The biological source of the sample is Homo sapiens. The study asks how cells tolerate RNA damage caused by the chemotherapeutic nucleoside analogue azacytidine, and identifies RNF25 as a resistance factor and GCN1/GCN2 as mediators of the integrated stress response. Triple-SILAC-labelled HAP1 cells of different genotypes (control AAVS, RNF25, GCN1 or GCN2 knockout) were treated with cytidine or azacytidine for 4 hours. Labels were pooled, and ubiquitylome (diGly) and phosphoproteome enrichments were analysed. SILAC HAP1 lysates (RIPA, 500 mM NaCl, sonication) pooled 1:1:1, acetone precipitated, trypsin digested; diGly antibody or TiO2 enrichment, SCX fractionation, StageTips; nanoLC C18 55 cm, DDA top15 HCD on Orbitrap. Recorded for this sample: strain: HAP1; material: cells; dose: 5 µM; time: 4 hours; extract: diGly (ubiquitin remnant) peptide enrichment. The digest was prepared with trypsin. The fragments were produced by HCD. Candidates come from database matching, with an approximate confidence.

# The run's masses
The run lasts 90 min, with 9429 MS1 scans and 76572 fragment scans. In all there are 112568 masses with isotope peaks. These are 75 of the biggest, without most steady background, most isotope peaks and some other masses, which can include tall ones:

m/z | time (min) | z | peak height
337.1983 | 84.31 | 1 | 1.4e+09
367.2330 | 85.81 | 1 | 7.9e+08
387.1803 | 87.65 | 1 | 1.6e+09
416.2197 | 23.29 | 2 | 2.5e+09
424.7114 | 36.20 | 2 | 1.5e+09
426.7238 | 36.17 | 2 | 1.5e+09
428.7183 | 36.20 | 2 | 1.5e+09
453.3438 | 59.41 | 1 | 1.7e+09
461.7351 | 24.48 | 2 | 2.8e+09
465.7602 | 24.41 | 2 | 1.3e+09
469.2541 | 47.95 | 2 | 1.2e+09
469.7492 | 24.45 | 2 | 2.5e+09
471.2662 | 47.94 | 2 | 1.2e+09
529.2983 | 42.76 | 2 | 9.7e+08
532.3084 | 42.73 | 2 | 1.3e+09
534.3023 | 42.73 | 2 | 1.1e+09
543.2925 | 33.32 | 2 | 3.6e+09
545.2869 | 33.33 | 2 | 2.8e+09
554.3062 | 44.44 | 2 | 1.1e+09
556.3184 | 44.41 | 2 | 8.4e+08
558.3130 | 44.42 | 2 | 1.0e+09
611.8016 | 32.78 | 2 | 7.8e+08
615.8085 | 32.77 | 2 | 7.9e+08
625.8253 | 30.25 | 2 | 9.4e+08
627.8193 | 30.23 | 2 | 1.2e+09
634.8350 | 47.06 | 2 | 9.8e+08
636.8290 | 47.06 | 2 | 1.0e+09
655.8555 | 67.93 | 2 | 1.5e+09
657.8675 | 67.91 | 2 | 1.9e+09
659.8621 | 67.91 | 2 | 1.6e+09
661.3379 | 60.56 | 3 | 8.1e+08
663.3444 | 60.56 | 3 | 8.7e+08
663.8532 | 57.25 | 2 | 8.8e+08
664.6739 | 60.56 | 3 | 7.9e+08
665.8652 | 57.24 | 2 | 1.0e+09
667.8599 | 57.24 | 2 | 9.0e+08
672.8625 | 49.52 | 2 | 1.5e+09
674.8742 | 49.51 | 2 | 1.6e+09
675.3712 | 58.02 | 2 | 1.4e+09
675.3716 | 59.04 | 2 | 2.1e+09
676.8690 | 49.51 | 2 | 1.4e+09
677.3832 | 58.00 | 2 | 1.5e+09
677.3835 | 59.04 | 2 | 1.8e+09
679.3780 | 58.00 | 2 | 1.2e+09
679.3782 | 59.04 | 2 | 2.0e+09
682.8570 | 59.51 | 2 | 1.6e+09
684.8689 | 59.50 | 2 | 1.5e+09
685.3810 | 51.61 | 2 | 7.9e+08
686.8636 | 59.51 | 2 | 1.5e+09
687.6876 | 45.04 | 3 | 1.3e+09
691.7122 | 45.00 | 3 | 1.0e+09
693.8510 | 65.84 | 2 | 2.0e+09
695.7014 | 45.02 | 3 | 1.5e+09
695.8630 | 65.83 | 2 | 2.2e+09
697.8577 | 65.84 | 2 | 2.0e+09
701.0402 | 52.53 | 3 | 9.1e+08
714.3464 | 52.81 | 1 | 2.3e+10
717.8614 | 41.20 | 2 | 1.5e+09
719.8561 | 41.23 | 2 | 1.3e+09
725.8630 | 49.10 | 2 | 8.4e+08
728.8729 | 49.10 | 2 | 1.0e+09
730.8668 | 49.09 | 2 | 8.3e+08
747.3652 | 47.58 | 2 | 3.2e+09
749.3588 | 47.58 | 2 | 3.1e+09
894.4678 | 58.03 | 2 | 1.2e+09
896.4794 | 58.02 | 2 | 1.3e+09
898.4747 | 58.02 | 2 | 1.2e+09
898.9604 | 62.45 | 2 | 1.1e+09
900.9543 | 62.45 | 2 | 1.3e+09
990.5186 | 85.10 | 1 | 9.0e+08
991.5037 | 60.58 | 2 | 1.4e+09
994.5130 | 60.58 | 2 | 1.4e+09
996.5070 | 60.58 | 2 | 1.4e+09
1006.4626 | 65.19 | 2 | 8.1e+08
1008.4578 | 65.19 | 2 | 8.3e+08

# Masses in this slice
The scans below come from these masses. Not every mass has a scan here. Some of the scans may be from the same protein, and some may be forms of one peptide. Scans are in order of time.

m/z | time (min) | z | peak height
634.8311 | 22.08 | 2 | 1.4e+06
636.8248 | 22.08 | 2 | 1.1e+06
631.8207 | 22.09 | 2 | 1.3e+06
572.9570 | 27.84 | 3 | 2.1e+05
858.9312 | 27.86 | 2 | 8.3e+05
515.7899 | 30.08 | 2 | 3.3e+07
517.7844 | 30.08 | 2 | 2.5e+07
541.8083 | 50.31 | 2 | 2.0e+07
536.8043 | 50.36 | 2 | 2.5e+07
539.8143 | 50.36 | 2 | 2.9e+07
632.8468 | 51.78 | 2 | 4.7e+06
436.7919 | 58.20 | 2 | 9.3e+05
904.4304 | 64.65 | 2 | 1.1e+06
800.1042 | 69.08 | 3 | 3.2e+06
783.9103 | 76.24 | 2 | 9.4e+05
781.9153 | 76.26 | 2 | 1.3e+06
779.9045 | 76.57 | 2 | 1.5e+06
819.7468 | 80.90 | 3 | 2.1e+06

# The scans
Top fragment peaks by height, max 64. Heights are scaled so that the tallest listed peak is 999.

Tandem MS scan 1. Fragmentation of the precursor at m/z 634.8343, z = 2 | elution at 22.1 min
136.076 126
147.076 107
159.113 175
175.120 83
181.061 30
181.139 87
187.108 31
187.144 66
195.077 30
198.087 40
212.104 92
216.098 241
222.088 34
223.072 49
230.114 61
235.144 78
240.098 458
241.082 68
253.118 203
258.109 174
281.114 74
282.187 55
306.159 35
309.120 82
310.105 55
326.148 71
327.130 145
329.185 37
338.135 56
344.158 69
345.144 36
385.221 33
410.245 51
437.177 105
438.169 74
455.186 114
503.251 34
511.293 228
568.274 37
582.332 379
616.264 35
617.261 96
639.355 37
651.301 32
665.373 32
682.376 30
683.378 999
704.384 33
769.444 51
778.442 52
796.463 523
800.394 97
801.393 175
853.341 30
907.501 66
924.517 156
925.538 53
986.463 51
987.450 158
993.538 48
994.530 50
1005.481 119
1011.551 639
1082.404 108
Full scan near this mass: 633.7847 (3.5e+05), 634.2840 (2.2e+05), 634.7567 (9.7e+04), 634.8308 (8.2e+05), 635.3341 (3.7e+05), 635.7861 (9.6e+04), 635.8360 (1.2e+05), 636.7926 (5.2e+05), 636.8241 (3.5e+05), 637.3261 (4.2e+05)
Sequences that fit:
- EQSQLTATQTR(+6), probability 99%
Source protein: Pre-mRNA-processing-splicing factor 8 (PRPF8, Q6P2Q9)
Fragment annotation: 181.139 = y1, 282.187 = y2, 410.245 = y3, 511.293 = y4, 582.332 = y5, 683.378 = y6, 796.463 = y7, 924.517 = y8, 1011.551 = y9, 258.109 = b2, 345.144 = b3, 665.373 = y6-H2O, 907.501 = y8-NH3, 993.538 = y9-H2O, 994.530 = y9-NH3, 240.098 = b2-H2O, 241.082 = b2-NH3, 327.130 = b3-H2O, 455.186 = b4-H2O, 568.274 = b5-H2O, 230.114 = a2, 198.087 = internal-QS-H2O, 216.098 = internal-QS, 326.148 = internal-QSQ-H2O, 329.185 = internal-SQL, 344.158 = internal-QSQ

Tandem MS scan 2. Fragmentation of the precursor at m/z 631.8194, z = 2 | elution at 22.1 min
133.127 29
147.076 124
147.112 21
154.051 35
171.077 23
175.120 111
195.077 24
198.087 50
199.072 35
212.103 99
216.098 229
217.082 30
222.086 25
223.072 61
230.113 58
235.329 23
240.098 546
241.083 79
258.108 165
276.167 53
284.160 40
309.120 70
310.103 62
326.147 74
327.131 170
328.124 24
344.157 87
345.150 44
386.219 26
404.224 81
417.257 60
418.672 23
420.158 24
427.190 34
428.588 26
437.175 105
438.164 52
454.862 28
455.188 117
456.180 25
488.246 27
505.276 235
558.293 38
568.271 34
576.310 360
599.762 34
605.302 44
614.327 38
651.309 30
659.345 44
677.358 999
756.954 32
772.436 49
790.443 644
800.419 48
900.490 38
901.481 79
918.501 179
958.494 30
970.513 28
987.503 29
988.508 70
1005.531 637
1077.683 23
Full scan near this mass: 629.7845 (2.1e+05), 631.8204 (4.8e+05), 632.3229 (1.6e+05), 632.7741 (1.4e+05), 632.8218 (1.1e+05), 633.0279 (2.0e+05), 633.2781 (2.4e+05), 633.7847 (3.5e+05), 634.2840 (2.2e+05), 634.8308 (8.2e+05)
Relative to scan 1, this peptide measures about 6.03 Da lighter. The peaks in common include that scan's b2. Moved by the same mass: that scan's y3 to 404.224, y4 to 505.276, y5 to 576.310, y6 to 677.358, y7 to 790.443.
Sequences that fit:
- EQSQLTATQTR, probability 99%
Source protein: Pre-mRNA-processing-splicing factor 8 (PRPF8, Q6P2Q9)
Fragment annotation: 175.120 = y1, 276.167 = y2, 404.224 = y3, 505.276 = y4, 576.310 = y5, 677.358 = y6, 790.443 = y7, 918.501 = y8, 1005.531 = y9, 258.108 = b2, 386.219 = y3-H2O, 488.246 = y4-NH3, 558.293 = y5-H2O, 659.345 = y6-H2O, 772.436 = y7-H2O, 900.490 = y8-H2O, 901.481 = y8-NH3, 988.508 = y9-NH3, 240.098 = b2-H2O, 241.083 = b2-NH3, 327.131 = b3-H2O, 455.188 = b4-H2O, 568.271 = b5-H2O, 230.113 = a2, 198.087 = internal-QS-H2O, 216.098 = internal-QS, 326.147 = internal-QSQ-H2O, 344.157 = internal-QSQ

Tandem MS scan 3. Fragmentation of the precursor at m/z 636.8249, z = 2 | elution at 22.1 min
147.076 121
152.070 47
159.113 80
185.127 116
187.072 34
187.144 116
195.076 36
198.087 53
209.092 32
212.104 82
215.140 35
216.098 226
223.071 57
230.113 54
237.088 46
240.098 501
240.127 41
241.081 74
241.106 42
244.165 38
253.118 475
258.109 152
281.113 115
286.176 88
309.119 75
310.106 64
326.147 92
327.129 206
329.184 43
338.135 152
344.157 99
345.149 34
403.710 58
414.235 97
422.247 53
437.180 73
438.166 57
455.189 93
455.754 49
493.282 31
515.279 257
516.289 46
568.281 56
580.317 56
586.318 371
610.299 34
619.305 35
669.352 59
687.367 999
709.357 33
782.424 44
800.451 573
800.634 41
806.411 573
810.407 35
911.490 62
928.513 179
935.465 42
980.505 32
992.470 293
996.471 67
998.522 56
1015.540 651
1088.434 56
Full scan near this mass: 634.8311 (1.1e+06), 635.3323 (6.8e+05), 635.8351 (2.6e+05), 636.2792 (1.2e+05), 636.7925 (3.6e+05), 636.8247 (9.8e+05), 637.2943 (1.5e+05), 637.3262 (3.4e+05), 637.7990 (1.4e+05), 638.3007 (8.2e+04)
Relative to scan 2, the neutral mass is about 10.01 Da heavier. The peaks in common include scan 2's b2. Shifted by that mass: that scan's y1 to 185.127, y2 to 286.176, y3 to 414.235, y4 to 515.279, y5 to 586.318.
Sequences that fit:
- EQSQLTATQTR(+10), probability 99%
Source protein: Pre-mRNA-processing-splicing factor 8 (PRPF8, Q6P2Q9)
Fragment annotation: 185.127 = y1, 286.176 = y2, 414.235 = y3, 515.279 = y4, 586.318 = y5, 687.367 = y6, 800.451 = y7, 928.513 = y8, 1015.540 = y9, 258.109 = b2, 669.352 = y6-H2O, 911.490 = y8-NH3, 455.754 = y8-H2O++, 998.522 = y9-NH3, 240.098 = b2-H2O, 241.081 = b2-NH3, 327.129 = b3-H2O, 455.189 = b4-H2O, 230.113 = a2, 187.144 = internal-LT-CO, 198.087 = internal-QS-H2O, 215.140 = internal-LT, 216.098 = internal-QS, 326.147 = internal-QSQ-H2O, 329.184 = internal-SQL, 344.157 = internal-QSQ

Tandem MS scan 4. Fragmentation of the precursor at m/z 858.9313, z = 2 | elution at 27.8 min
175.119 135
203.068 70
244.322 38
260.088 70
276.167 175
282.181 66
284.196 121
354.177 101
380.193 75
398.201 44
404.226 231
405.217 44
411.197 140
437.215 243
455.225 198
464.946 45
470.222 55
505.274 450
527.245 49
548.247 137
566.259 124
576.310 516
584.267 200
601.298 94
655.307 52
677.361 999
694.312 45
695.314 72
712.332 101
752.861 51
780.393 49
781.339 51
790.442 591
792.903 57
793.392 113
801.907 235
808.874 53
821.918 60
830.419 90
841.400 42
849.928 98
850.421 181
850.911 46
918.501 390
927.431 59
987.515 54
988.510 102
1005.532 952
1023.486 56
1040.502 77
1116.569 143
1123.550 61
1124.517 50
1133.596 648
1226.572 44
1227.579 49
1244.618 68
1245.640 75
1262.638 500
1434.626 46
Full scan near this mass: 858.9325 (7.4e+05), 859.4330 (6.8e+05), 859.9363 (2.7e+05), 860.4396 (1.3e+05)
Relative to scan 2, the neutral mass is about 454.22 Da heavier. Recurring here: that scan's y2, y3, y4, y5, y6, y7, y8 and y9. Shifted by that mass: scan 2's b2 to 712.332 (b5 here).
Sequences that fit:
- (pyro)-QTK(gg)EQSQLTATQTR, probability 99%
Source protein: Pre-mRNA-processing-splicing factor 8 (PRPF8, Q6P2Q9)
Fragment annotation: 175.119 = y1, 276.167 = y2, 404.226 = y3, 505.274 = y4, 576.310 = y5, 677.361 = y6, 790.442 = y7, 918.501 = y8, 1005.532 = y9, 1133.596 = y10, 1262.638 = y11, 455.225 = b3, 584.267 = b4, 712.332 = b5, 1040.502 = b8, 987.515 = y9-H2O, 988.510 = y9-NH3, 1116.569 = y10-NH3, 1244.618 = y11-H2O, 437.215 = b3-H2O, 566.259 = b4-H2O, 694.312 = b5-H2O, 1123.550 = b9-H2O, 1124.517 = b9-NH3, 849.928 = prec-H2O++, 850.421 = prec-NH3++, 601.298 = internal-TK(gg)EQ

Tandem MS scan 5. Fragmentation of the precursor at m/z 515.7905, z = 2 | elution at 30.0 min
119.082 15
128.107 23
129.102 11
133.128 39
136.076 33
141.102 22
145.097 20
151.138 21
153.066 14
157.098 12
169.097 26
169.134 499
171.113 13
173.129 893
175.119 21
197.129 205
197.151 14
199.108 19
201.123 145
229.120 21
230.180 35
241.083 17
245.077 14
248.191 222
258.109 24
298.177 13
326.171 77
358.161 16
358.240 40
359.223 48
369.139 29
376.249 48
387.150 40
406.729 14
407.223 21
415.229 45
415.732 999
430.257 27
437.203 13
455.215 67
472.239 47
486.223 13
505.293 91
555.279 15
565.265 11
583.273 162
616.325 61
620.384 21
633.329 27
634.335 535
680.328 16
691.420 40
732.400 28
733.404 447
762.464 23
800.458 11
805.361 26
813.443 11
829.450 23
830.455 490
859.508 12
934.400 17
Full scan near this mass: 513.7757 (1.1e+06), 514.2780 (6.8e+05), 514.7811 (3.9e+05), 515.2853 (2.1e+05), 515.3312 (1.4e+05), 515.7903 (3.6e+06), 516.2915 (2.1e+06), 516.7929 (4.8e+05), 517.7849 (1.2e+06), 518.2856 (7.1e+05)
Sequences that fit:
- SLPVEEQPK(+4), probability 99%
Source protein: Pre-mRNA-processing-splicing factor 8 (PRPF8, Q6P2Q9)
Fragment annotation: 151.138 = y1, 248.191 = y2, 376.249 = y3, 505.293 = y4, 634.335 = y5, 733.404 = y6, 830.455 = y7, 415.732 = y7++, 201.123 = b2, 298.177 = b3, 133.128 = y1-H2O, 230.180 = y2-H2O, 358.240 = y3-H2O, 359.223 = y3-NH3, 616.325 = y5-H2O, 406.729 = y7-H2O++, 173.129 = a2, 169.134 = internal-PV-CO, 197.129 = internal-PV, 229.120 = internal-VE, 258.109 = internal-EQ, 326.171 = internal-PVE, 358.161 = internal-VEE, 369.139 = internal-EEQ-H2O, 387.150 = internal-EEQ, 455.215 = internal-PVEE, 486.223 = internal-VEEQ, 583.273 = internal-PVEEQ, 680.328 = internal-PVEEQP

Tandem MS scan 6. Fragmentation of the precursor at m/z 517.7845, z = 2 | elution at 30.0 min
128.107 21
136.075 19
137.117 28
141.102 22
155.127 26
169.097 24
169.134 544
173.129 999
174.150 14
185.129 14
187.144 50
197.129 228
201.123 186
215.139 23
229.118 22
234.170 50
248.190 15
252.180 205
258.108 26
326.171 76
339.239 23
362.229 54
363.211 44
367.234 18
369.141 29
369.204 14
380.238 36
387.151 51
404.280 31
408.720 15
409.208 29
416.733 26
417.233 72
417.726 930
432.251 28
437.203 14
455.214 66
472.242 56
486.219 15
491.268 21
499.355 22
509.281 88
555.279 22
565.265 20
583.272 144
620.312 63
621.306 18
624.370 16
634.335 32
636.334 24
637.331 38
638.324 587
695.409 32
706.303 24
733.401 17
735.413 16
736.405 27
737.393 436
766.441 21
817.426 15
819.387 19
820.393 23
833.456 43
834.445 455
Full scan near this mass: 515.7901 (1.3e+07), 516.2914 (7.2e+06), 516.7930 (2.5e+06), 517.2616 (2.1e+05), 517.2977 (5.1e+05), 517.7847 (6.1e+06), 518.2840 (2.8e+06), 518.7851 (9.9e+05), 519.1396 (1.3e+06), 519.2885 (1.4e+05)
Relative to scan 5, the neutral mass is about 3.99 Da heavier. The peaks in common include scan 5's b2. Moved by the same mass: that scan's y1 to 155.127, y2 to 252.180, y3 to 380.238, y4 to 509.281, y5 to 638.324.
Sequences that fit:
- SLPVEEQPK(+8), probability 99%
Source protein: Pre-mRNA-processing-splicing factor 8 (PRPF8, Q6P2Q9)
Fragment annotation: 155.127 = y1, 252.180 = y2, 380.238 = y3, 509.281 = y4, 638.324 = y5, 737.393 = y6, 369.204 = y6++, 834.445 = y7, 417.726 = y7++, 201.123 = b2, 137.117 = y1-H2O, 234.170 = y2-H2O, 362.229 = y3-H2O, 363.211 = y3-NH3, 491.268 = y4-H2O, 620.312 = y5-H2O, 817.426 = y7-NH3, 408.720 = y7-H2O++, 409.208 = y7-NH3++, 173.129 = a2, 169.134 = internal-PV-CO, 197.129 = internal-PV, 229.118 = internal-VE, 258.108 = internal-EQ, 326.171 = internal-PVE, 369.141 = internal-EEQ-H2O, 387.151 = internal-EEQ, 455.214 = internal-PVEE, 486.219 = internal-VEEQ, 583.272 = internal-PVEEQ

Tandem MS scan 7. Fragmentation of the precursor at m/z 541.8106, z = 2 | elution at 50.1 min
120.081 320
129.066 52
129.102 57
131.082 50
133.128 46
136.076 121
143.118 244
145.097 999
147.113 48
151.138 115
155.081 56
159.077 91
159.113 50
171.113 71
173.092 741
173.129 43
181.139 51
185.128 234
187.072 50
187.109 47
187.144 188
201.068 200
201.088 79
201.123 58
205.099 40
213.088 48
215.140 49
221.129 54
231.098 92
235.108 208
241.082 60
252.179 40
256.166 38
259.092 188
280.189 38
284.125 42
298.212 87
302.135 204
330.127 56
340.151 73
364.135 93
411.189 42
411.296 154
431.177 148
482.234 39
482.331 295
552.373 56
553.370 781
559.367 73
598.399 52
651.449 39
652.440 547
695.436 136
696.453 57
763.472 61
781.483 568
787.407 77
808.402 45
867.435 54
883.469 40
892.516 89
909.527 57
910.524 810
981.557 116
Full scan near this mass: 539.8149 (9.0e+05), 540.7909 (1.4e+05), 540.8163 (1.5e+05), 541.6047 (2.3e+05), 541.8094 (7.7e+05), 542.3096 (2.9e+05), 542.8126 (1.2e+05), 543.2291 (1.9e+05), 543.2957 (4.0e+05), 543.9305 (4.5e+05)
Sequences that fit:
- TAEEVAALIR(+10), probability 99%
Source protein: Pre-mRNA-processing-splicing factor 8 (PRPF8, Q6P2Q9)
Fragment annotation: 185.128 = y1, 298.212 = y2, 411.296 = y3, 482.331 = y4, 553.370 = y5, 652.440 = y6, 781.483 = y7, 910.524 = y8, 981.557 = y9, 173.092 = b2, 302.135 = b3, 431.177 = b4, 763.472 = y7-H2O, 892.516 = y8-H2O, 155.081 = b2-H2O, 284.125 = b3-H2O, 145.097 = a2, 143.118 = internal-VA-CO, 171.113 = internal-VA, 201.088 = internal-AE, 231.098 = internal-EE-CO, 241.082 = internal-EE-H2O, 256.166 = internal-AAL, 259.092 = internal-EE, 330.127 = internal-AEE

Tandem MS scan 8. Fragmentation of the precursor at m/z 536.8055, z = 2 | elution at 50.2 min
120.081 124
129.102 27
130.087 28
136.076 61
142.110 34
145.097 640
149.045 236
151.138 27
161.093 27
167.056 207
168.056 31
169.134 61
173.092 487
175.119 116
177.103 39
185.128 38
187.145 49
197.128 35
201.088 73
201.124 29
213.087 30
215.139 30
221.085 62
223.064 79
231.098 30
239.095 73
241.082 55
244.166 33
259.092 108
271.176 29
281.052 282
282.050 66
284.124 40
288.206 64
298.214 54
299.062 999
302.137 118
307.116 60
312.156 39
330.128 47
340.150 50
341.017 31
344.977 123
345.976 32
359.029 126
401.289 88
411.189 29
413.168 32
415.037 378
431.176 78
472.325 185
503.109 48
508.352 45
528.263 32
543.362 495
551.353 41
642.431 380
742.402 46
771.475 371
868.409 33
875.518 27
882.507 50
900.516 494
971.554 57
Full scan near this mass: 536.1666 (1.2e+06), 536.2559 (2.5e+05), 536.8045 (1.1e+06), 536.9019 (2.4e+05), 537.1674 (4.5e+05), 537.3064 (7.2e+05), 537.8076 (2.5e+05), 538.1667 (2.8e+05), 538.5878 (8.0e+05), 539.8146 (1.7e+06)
Relative to scan 7, the neutral mass is about 10.01 Da lighter. The peaks in common include that scan's b2, b3 and b4. Shifted by that mass: scan 7's y1 to 175.119, y2 to 288.206, y3 to 401.289, y4 to 472.325, y5 to 543.362.
Sequences that fit:
- TAEEVAALIR, probability 99%
Source protein: Pre-mRNA-processing-splicing factor 8 (PRPF8, Q6P2Q9)
Fragment annotation: 175.119 = y1, 288.206 = y2, 401.289 = y3, 472.325 = y4, 543.362 = y5, 642.431 = y6, 771.475 = y7, 900.516 = y8, 971.554 = y9, 173.092 = b2, 302.137 = b3, 431.176 = b4, 271.176 = y2-NH3, 882.507 = y8-H2O, 284.124 = b3-H2O, 413.168 = b4-H2O, 145.097 = a2, 185.128 = internal-AL, 201.088 = internal-AE, 231.098 = internal-EE-CO, 241.082 = internal-EE-H2O, 259.092 = internal-EE, 298.214 = internal-ALI, 330.128 = internal-AEE

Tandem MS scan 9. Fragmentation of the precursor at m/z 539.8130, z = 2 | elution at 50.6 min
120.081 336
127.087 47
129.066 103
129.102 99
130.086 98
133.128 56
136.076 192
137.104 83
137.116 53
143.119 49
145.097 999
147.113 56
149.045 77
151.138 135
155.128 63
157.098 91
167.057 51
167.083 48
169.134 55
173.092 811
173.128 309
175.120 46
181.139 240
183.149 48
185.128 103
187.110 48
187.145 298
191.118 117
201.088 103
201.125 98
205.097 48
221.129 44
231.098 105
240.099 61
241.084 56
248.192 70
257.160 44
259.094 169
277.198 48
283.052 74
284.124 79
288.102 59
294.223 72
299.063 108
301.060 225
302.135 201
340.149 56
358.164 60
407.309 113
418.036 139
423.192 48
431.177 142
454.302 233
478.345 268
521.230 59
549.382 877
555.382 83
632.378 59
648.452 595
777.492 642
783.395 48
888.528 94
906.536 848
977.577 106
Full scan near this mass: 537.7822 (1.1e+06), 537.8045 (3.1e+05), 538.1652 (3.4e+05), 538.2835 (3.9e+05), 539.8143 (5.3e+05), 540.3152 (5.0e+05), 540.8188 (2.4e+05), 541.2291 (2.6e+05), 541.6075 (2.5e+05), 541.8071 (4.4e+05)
Against scan 8, the neutral mass is about 6.01 Da heavier. The peaks in common include that scan's b2, b3 and b4. Moved by the same mass: scan 8's y1 to 181.139, y2 to 294.223, y3 to 407.309, y4 to 478.345, y5 to 549.382.
Sequences that fit:
- TAEEVAALIR(+6), probability 99%
Source protein: Pre-mRNA-processing-splicing factor 8 (PRPF8, Q6P2Q9)
Fragment annotation: 181.139 = y1, 294.223 = y2, 407.309 = y3, 478.345 = y4, 549.382 = y5, 648.452 = y6, 777.492 = y7, 906.536 = y8, 977.577 = y9, 173.092 = b2, 302.135 = b3, 431.177 = b4, 277.198 = y2-NH3, 888.528 = y8-H2O, 284.124 = b3-H2O, 145.097 = a2, 185.128 = internal-AL, 201.088 = internal-AE, 231.098 = internal-EE-CO, 241.084 = internal-EE-H2O, 259.094 = internal-EE, 340.149 = internal-EEV-H2O, 358.164 = internal-EEV

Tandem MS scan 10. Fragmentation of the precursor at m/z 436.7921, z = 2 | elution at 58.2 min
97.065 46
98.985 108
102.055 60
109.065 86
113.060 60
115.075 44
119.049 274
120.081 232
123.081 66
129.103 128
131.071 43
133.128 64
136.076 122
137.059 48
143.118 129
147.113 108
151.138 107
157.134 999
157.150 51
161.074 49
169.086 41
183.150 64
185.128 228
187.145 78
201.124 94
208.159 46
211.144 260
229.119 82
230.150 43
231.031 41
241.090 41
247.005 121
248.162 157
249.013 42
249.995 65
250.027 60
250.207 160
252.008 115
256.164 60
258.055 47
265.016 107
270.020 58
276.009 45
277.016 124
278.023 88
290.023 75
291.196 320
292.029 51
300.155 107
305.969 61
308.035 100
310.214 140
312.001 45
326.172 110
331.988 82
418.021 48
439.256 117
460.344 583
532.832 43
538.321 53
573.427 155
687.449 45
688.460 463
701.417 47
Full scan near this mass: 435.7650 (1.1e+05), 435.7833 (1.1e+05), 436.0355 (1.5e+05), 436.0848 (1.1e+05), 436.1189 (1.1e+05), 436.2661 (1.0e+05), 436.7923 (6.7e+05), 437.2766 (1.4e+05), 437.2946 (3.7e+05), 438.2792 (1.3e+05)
Sequences that fit:
- ALDIPLVK(+4), probability 98%
Source protein: Pre-mRNA-processing-splicing factor 8 (PRPF8, Q6P2Q9)
Fragment annotation: 151.138 = y1, 250.207 = y2, 460.344 = y4, 573.427 = y5, 688.460 = y6, 185.128 = b2, 300.155 = b3, 133.128 = y1-H2O, 157.134 = a2, 310.214 = internal-PLV, 326.172 = internal-DIP, 439.256 = internal-LDIP

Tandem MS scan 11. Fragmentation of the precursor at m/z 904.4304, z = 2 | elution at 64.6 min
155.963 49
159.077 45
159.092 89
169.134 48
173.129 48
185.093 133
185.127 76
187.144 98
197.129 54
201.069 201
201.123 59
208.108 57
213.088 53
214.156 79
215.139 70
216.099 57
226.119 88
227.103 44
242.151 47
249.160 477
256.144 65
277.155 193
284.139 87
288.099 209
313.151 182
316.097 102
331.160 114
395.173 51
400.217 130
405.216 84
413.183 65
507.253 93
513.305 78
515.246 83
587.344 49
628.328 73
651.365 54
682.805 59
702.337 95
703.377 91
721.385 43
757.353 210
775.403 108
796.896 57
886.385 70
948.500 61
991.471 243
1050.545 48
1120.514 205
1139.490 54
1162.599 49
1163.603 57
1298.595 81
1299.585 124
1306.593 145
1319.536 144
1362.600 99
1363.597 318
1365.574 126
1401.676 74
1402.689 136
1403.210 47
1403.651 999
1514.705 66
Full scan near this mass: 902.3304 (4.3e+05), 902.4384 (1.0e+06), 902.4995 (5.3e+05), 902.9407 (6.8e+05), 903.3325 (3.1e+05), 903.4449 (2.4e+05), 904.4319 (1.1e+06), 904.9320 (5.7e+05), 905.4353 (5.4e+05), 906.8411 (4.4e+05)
Sequences that fit:
- YIQPWESEFIDSQR(+10), probability 99%
Source protein: Pre-mRNA-processing-splicing factor 8 (PRPF8, Q6P2Q9)
Fragment annotation: 185.127 = y1, 400.217 = y3, 515.246 = y4, 628.328 = y5, 775.403 = y6, 991.471 = y8, 1120.514 = y9, 1306.593 = y10, 1403.651 = y11, 702.337 = y11++, 277.155 = b2, 405.216 = b3, 757.353 = y12-H2O++, 249.160 = a2, 214.156 = internal-IQ-CO, 216.099 = internal-SQ, 226.119 = internal-QP, 242.151 = internal-IQ, 256.144 = internal-PW-CO, 284.139 = internal-PW, 395.173 = internal-PWE-H2O, 413.183 = internal-PWE, 159.092 = imm(W)

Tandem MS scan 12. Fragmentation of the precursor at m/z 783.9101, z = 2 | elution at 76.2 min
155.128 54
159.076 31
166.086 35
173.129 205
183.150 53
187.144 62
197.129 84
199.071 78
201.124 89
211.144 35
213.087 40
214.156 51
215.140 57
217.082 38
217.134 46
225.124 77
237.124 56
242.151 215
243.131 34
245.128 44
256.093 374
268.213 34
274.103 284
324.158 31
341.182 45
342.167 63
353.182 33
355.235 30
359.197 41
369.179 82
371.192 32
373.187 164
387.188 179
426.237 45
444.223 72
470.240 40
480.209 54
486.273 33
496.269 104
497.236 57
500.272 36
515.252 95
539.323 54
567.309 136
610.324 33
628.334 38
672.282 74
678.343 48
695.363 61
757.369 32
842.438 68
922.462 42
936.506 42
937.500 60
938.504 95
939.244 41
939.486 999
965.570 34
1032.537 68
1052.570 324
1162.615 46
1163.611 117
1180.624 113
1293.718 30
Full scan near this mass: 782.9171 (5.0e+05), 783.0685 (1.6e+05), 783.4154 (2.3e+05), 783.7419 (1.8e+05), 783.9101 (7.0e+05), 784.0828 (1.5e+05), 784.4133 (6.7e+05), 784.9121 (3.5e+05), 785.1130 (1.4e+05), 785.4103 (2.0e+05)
Sequences that fit:
- GSELQLPFQAC[+125.0477]LK[+8.0142], probability 90%
Source protein: Pre-mRNA-processing-splicing factor 8 (PRPF8, Q6P2Q9)
Fragment annotation: 155.128 = y1, 268.213 = y2, 496.269 = y3, 567.309 = y4, 695.363 = y5, 842.438 = y6, 939.486 = y7, 470.240 = y7++, 1052.570 = y8, 1180.624 = y9, 1293.718 = y10, 274.103 = b3, 387.188 = b4, 515.252 = b5, 628.334 = b6, 678.343 = y5-NH3, 922.462 = y7-NH3, 1163.611 = y9-NH3, 256.093 = b3-H2O, 369.179 = b4-H2O, 497.236 = b5-H2O, 610.324 = b6-H2O, 183.150 = internal-LP-CO, 199.071 = internal-SE-H2O, 211.144 = internal-LP, 214.156 = internal-LQ-CO, 217.082 = internal-SE, 217.134 = internal-PF-CO, 242.151 = internal-LQ, 245.128 = internal-PF, 353.182 = internal-ELQ-H2O, 355.235 = internal-LQL, 371.192 = internal-ELQ, 373.187 = internal-PFQ, 444.223 = internal-PFQA, 486.273 = internal-QLPF, 672.282 = internal-PFQAC[+125.0477]

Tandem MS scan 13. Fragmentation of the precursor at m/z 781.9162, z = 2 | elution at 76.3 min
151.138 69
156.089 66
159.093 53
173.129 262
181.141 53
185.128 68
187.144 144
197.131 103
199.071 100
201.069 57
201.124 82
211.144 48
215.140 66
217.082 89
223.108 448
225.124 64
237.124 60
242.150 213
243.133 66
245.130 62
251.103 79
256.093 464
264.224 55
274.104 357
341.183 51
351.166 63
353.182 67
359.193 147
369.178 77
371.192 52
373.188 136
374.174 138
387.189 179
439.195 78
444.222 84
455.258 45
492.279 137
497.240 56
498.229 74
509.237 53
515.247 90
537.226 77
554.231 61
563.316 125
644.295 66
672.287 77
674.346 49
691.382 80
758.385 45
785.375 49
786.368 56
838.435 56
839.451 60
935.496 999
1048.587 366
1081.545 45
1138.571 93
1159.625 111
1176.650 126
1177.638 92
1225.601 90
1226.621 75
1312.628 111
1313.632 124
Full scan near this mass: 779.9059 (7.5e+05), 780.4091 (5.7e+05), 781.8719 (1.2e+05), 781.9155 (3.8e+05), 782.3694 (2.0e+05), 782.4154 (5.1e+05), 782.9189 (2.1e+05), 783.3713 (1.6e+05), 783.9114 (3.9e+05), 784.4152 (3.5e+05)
Against scan 12, this peptide measures about 3.99 Da lighter. The peaks in common include scan 12's b3, b4 and b5. Shifted by that mass: scan 12's y1 to 151.138, y2 to 264.224, y3 to 492.279, y4 to 563.316, y5 to 691.382.
Sequences that fit:
- GSELQLPFQAC[+125.0477]LK[+4.0251], probability 90%
Source protein: Pre-mRNA-processing-splicing factor 8 (PRPF8, Q6P2Q9)
Fragment annotation: 151.138 = y1, 264.224 = y2, 492.279 = y3, 563.316 = y4, 691.382 = y5, 838.435 = y6, 935.496 = y7, 1048.587 = y8, 1176.650 = y9, 274.104 = b3, 387.189 = b4, 515.247 = b5, 674.346 = y5-NH3, 1159.625 = y9-NH3, 256.093 = b3-H2O, 369.178 = b4-H2O, 497.240 = b5-H2O, 359.193 = a4, 199.071 = internal-SE-H2O, 211.144 = internal-LP, 215.140 = internal-EL-CO, 217.082 = internal-SE, 225.124 = internal-EL-H2O, 242.150 = internal-LQ, 243.133 = internal-EL, 245.130 = internal-PF, 353.182 = internal-ELQ-H2O, 371.192 = internal-ELQ, 373.188 = internal-PFQ, 444.222 = internal-PFQA, 672.287 = internal-PFQAC[+125.0477]

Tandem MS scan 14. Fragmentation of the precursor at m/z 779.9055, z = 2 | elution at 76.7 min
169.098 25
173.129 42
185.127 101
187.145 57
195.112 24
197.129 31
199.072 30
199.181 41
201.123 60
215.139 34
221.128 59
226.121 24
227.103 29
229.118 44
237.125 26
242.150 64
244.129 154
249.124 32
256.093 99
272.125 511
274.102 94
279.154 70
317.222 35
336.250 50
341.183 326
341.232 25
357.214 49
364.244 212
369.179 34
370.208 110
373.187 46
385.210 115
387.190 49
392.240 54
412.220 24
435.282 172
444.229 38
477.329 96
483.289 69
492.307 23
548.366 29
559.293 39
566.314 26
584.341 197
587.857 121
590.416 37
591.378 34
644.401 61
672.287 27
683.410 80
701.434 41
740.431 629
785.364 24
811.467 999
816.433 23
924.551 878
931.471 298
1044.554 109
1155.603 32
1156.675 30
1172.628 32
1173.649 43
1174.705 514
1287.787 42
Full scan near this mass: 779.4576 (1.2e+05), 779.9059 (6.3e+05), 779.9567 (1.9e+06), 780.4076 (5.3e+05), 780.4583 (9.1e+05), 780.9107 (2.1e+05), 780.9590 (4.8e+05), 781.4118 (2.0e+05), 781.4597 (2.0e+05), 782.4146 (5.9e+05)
Compared with scan 13, the neutral mass is about 4.02 Da lighter. The peaks in common include scan 13's b3 and b4. Shifted by that mass: that scan's y4 to 559.293, y7 to 931.471, y8 to 1044.554, y9 to 1172.628.
Sequences that fit:
- GSELQLPFQAC[+125.0477]LK, probability 90%
Source protein: Pre-mRNA-processing-splicing factor 8 (PRPF8, Q6P2Q9)
Fragment annotation: 559.293 = y4, 931.471 = y7, 1044.554 = y8, 1172.628 = y9, 274.102 = b3, 387.190 = b4, 1155.603 = y9-NH3, 256.093 = b3-H2O, 369.179 = b4-H2O

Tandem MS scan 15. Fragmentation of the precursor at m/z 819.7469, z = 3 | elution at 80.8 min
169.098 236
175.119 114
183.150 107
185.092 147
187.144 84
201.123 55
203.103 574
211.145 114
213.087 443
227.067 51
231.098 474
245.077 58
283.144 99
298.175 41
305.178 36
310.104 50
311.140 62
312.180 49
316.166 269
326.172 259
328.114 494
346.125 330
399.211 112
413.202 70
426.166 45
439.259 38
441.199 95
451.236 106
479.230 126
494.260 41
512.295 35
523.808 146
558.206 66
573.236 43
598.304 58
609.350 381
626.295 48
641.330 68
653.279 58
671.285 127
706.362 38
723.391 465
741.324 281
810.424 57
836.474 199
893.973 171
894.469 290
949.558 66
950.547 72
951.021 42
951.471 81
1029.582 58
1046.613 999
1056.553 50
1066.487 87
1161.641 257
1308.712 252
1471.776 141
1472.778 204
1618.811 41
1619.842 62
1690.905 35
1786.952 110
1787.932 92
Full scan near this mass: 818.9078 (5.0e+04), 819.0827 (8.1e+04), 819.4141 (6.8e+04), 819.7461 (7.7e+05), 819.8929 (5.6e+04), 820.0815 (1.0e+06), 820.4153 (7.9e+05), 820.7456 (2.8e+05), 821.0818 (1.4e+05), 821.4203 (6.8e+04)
Sequences that fit:
- TEDPDLPAFYFDPLINPISHR, probability 99%
Source protein: Pre-mRNA-processing-splicing factor 8 (PRPF8, Q6P2Q9)
Fragment annotation: 175.119 = y1, 312.180 = y2, 399.211 = y3, 512.295 = y4, 609.350 = y5, 305.178 = y5++, 723.391 = y6, 836.474 = y7, 949.558 = y8, 1046.613 = y9, 523.808 = y9++, 1161.641 = y10, 1308.712 = y11, 1471.776 = y12, 1786.952 = y15, 893.973 = y15++, 1056.553 = y18++, 231.098 = b2, 346.125 = b3, 558.206 = b5, 671.285 = b6, 706.362 = y6-NH3, 1029.582 = y9-NH3, 213.087 = b2-H2O, 328.114 = b3-H2O, 653.279 = b6-H2O, 203.103 = a2, 169.098 = internal-PA, 183.150 = internal-LP-CO, 201.123 = internal-IS, 211.145 = internal-LP, 227.067 = internal-ED-H2O, 245.077 = internal-ED, 283.144 = internal-FY-CO, 298.175 = internal-PIS, 311.140 = internal-FY, 316.166 = internal-PAF, 326.172 = internal-PDL, 426.166 = internal-YFD, 439.259 = internal-DPLI, 441.199 = internal-DPDL, 479.230 = internal-PAFY, 494.260 = internal-PDLPA, 573.236 = internal-FYFD, 626.295 = internal-PAFYF, 641.330 = internal-PDLPAF, 741.324 = internal-PAFYFD, 894.469 = y15++ iso1, 1472.778 = y12 iso1

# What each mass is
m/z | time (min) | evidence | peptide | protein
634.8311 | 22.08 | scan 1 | EQSQLTATQTR(+6) | PRPF8
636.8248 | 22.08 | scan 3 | EQSQLTATQTR(+10) | PRPF8
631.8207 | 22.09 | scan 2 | EQSQLTATQTR | PRPF8
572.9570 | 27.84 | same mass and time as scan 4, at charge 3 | (pyro)-QTK(gg)EQSQLTATQTR | PRPF8
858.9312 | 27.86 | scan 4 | (pyro)-QTK(gg)EQSQLTATQTR | PRPF8
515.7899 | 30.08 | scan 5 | SLPVEEQPK(+4) | PRPF8
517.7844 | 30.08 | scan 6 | SLPVEEQPK(+8) | PRPF8
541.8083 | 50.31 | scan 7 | TAEEVAALIR(+10) | PRPF8
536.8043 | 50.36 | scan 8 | TAEEVAALIR | PRPF8
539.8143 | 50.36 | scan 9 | TAEEVAALIR(+6) | PRPF8
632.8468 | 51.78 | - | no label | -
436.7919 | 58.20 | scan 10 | ALDIPLVK(+4) | PRPF8
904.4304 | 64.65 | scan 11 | YIQPWESEFIDSQR(+10) | PRPF8
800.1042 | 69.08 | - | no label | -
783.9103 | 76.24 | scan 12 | GSELQLPFQAC[+125.0477]LK[+8.0142] | PRPF8
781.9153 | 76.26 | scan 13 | GSELQLPFQAC[+125.0477]LK[+4.0251] | PRPF8
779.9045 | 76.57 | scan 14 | GSELQLPFQAC[+125.0477]LK | PRPF8
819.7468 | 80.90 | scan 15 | TEDPDLPAFYFDPLINPISHR | PRPF8

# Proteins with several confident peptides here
- Scans 1, 2, 3, 4, 5, 6, 7, 8, 9, 10, 11, 12, 13, 14 and 15: 8 peptides of Pre-mRNA-processing-splicing factor 8 (PRPF8, Q6P2Q9). These scans cover residues 342-362, 421-428, 1371-1384, 1841-1859, 1886-1898 and 2032-2045 of its 2335 residues.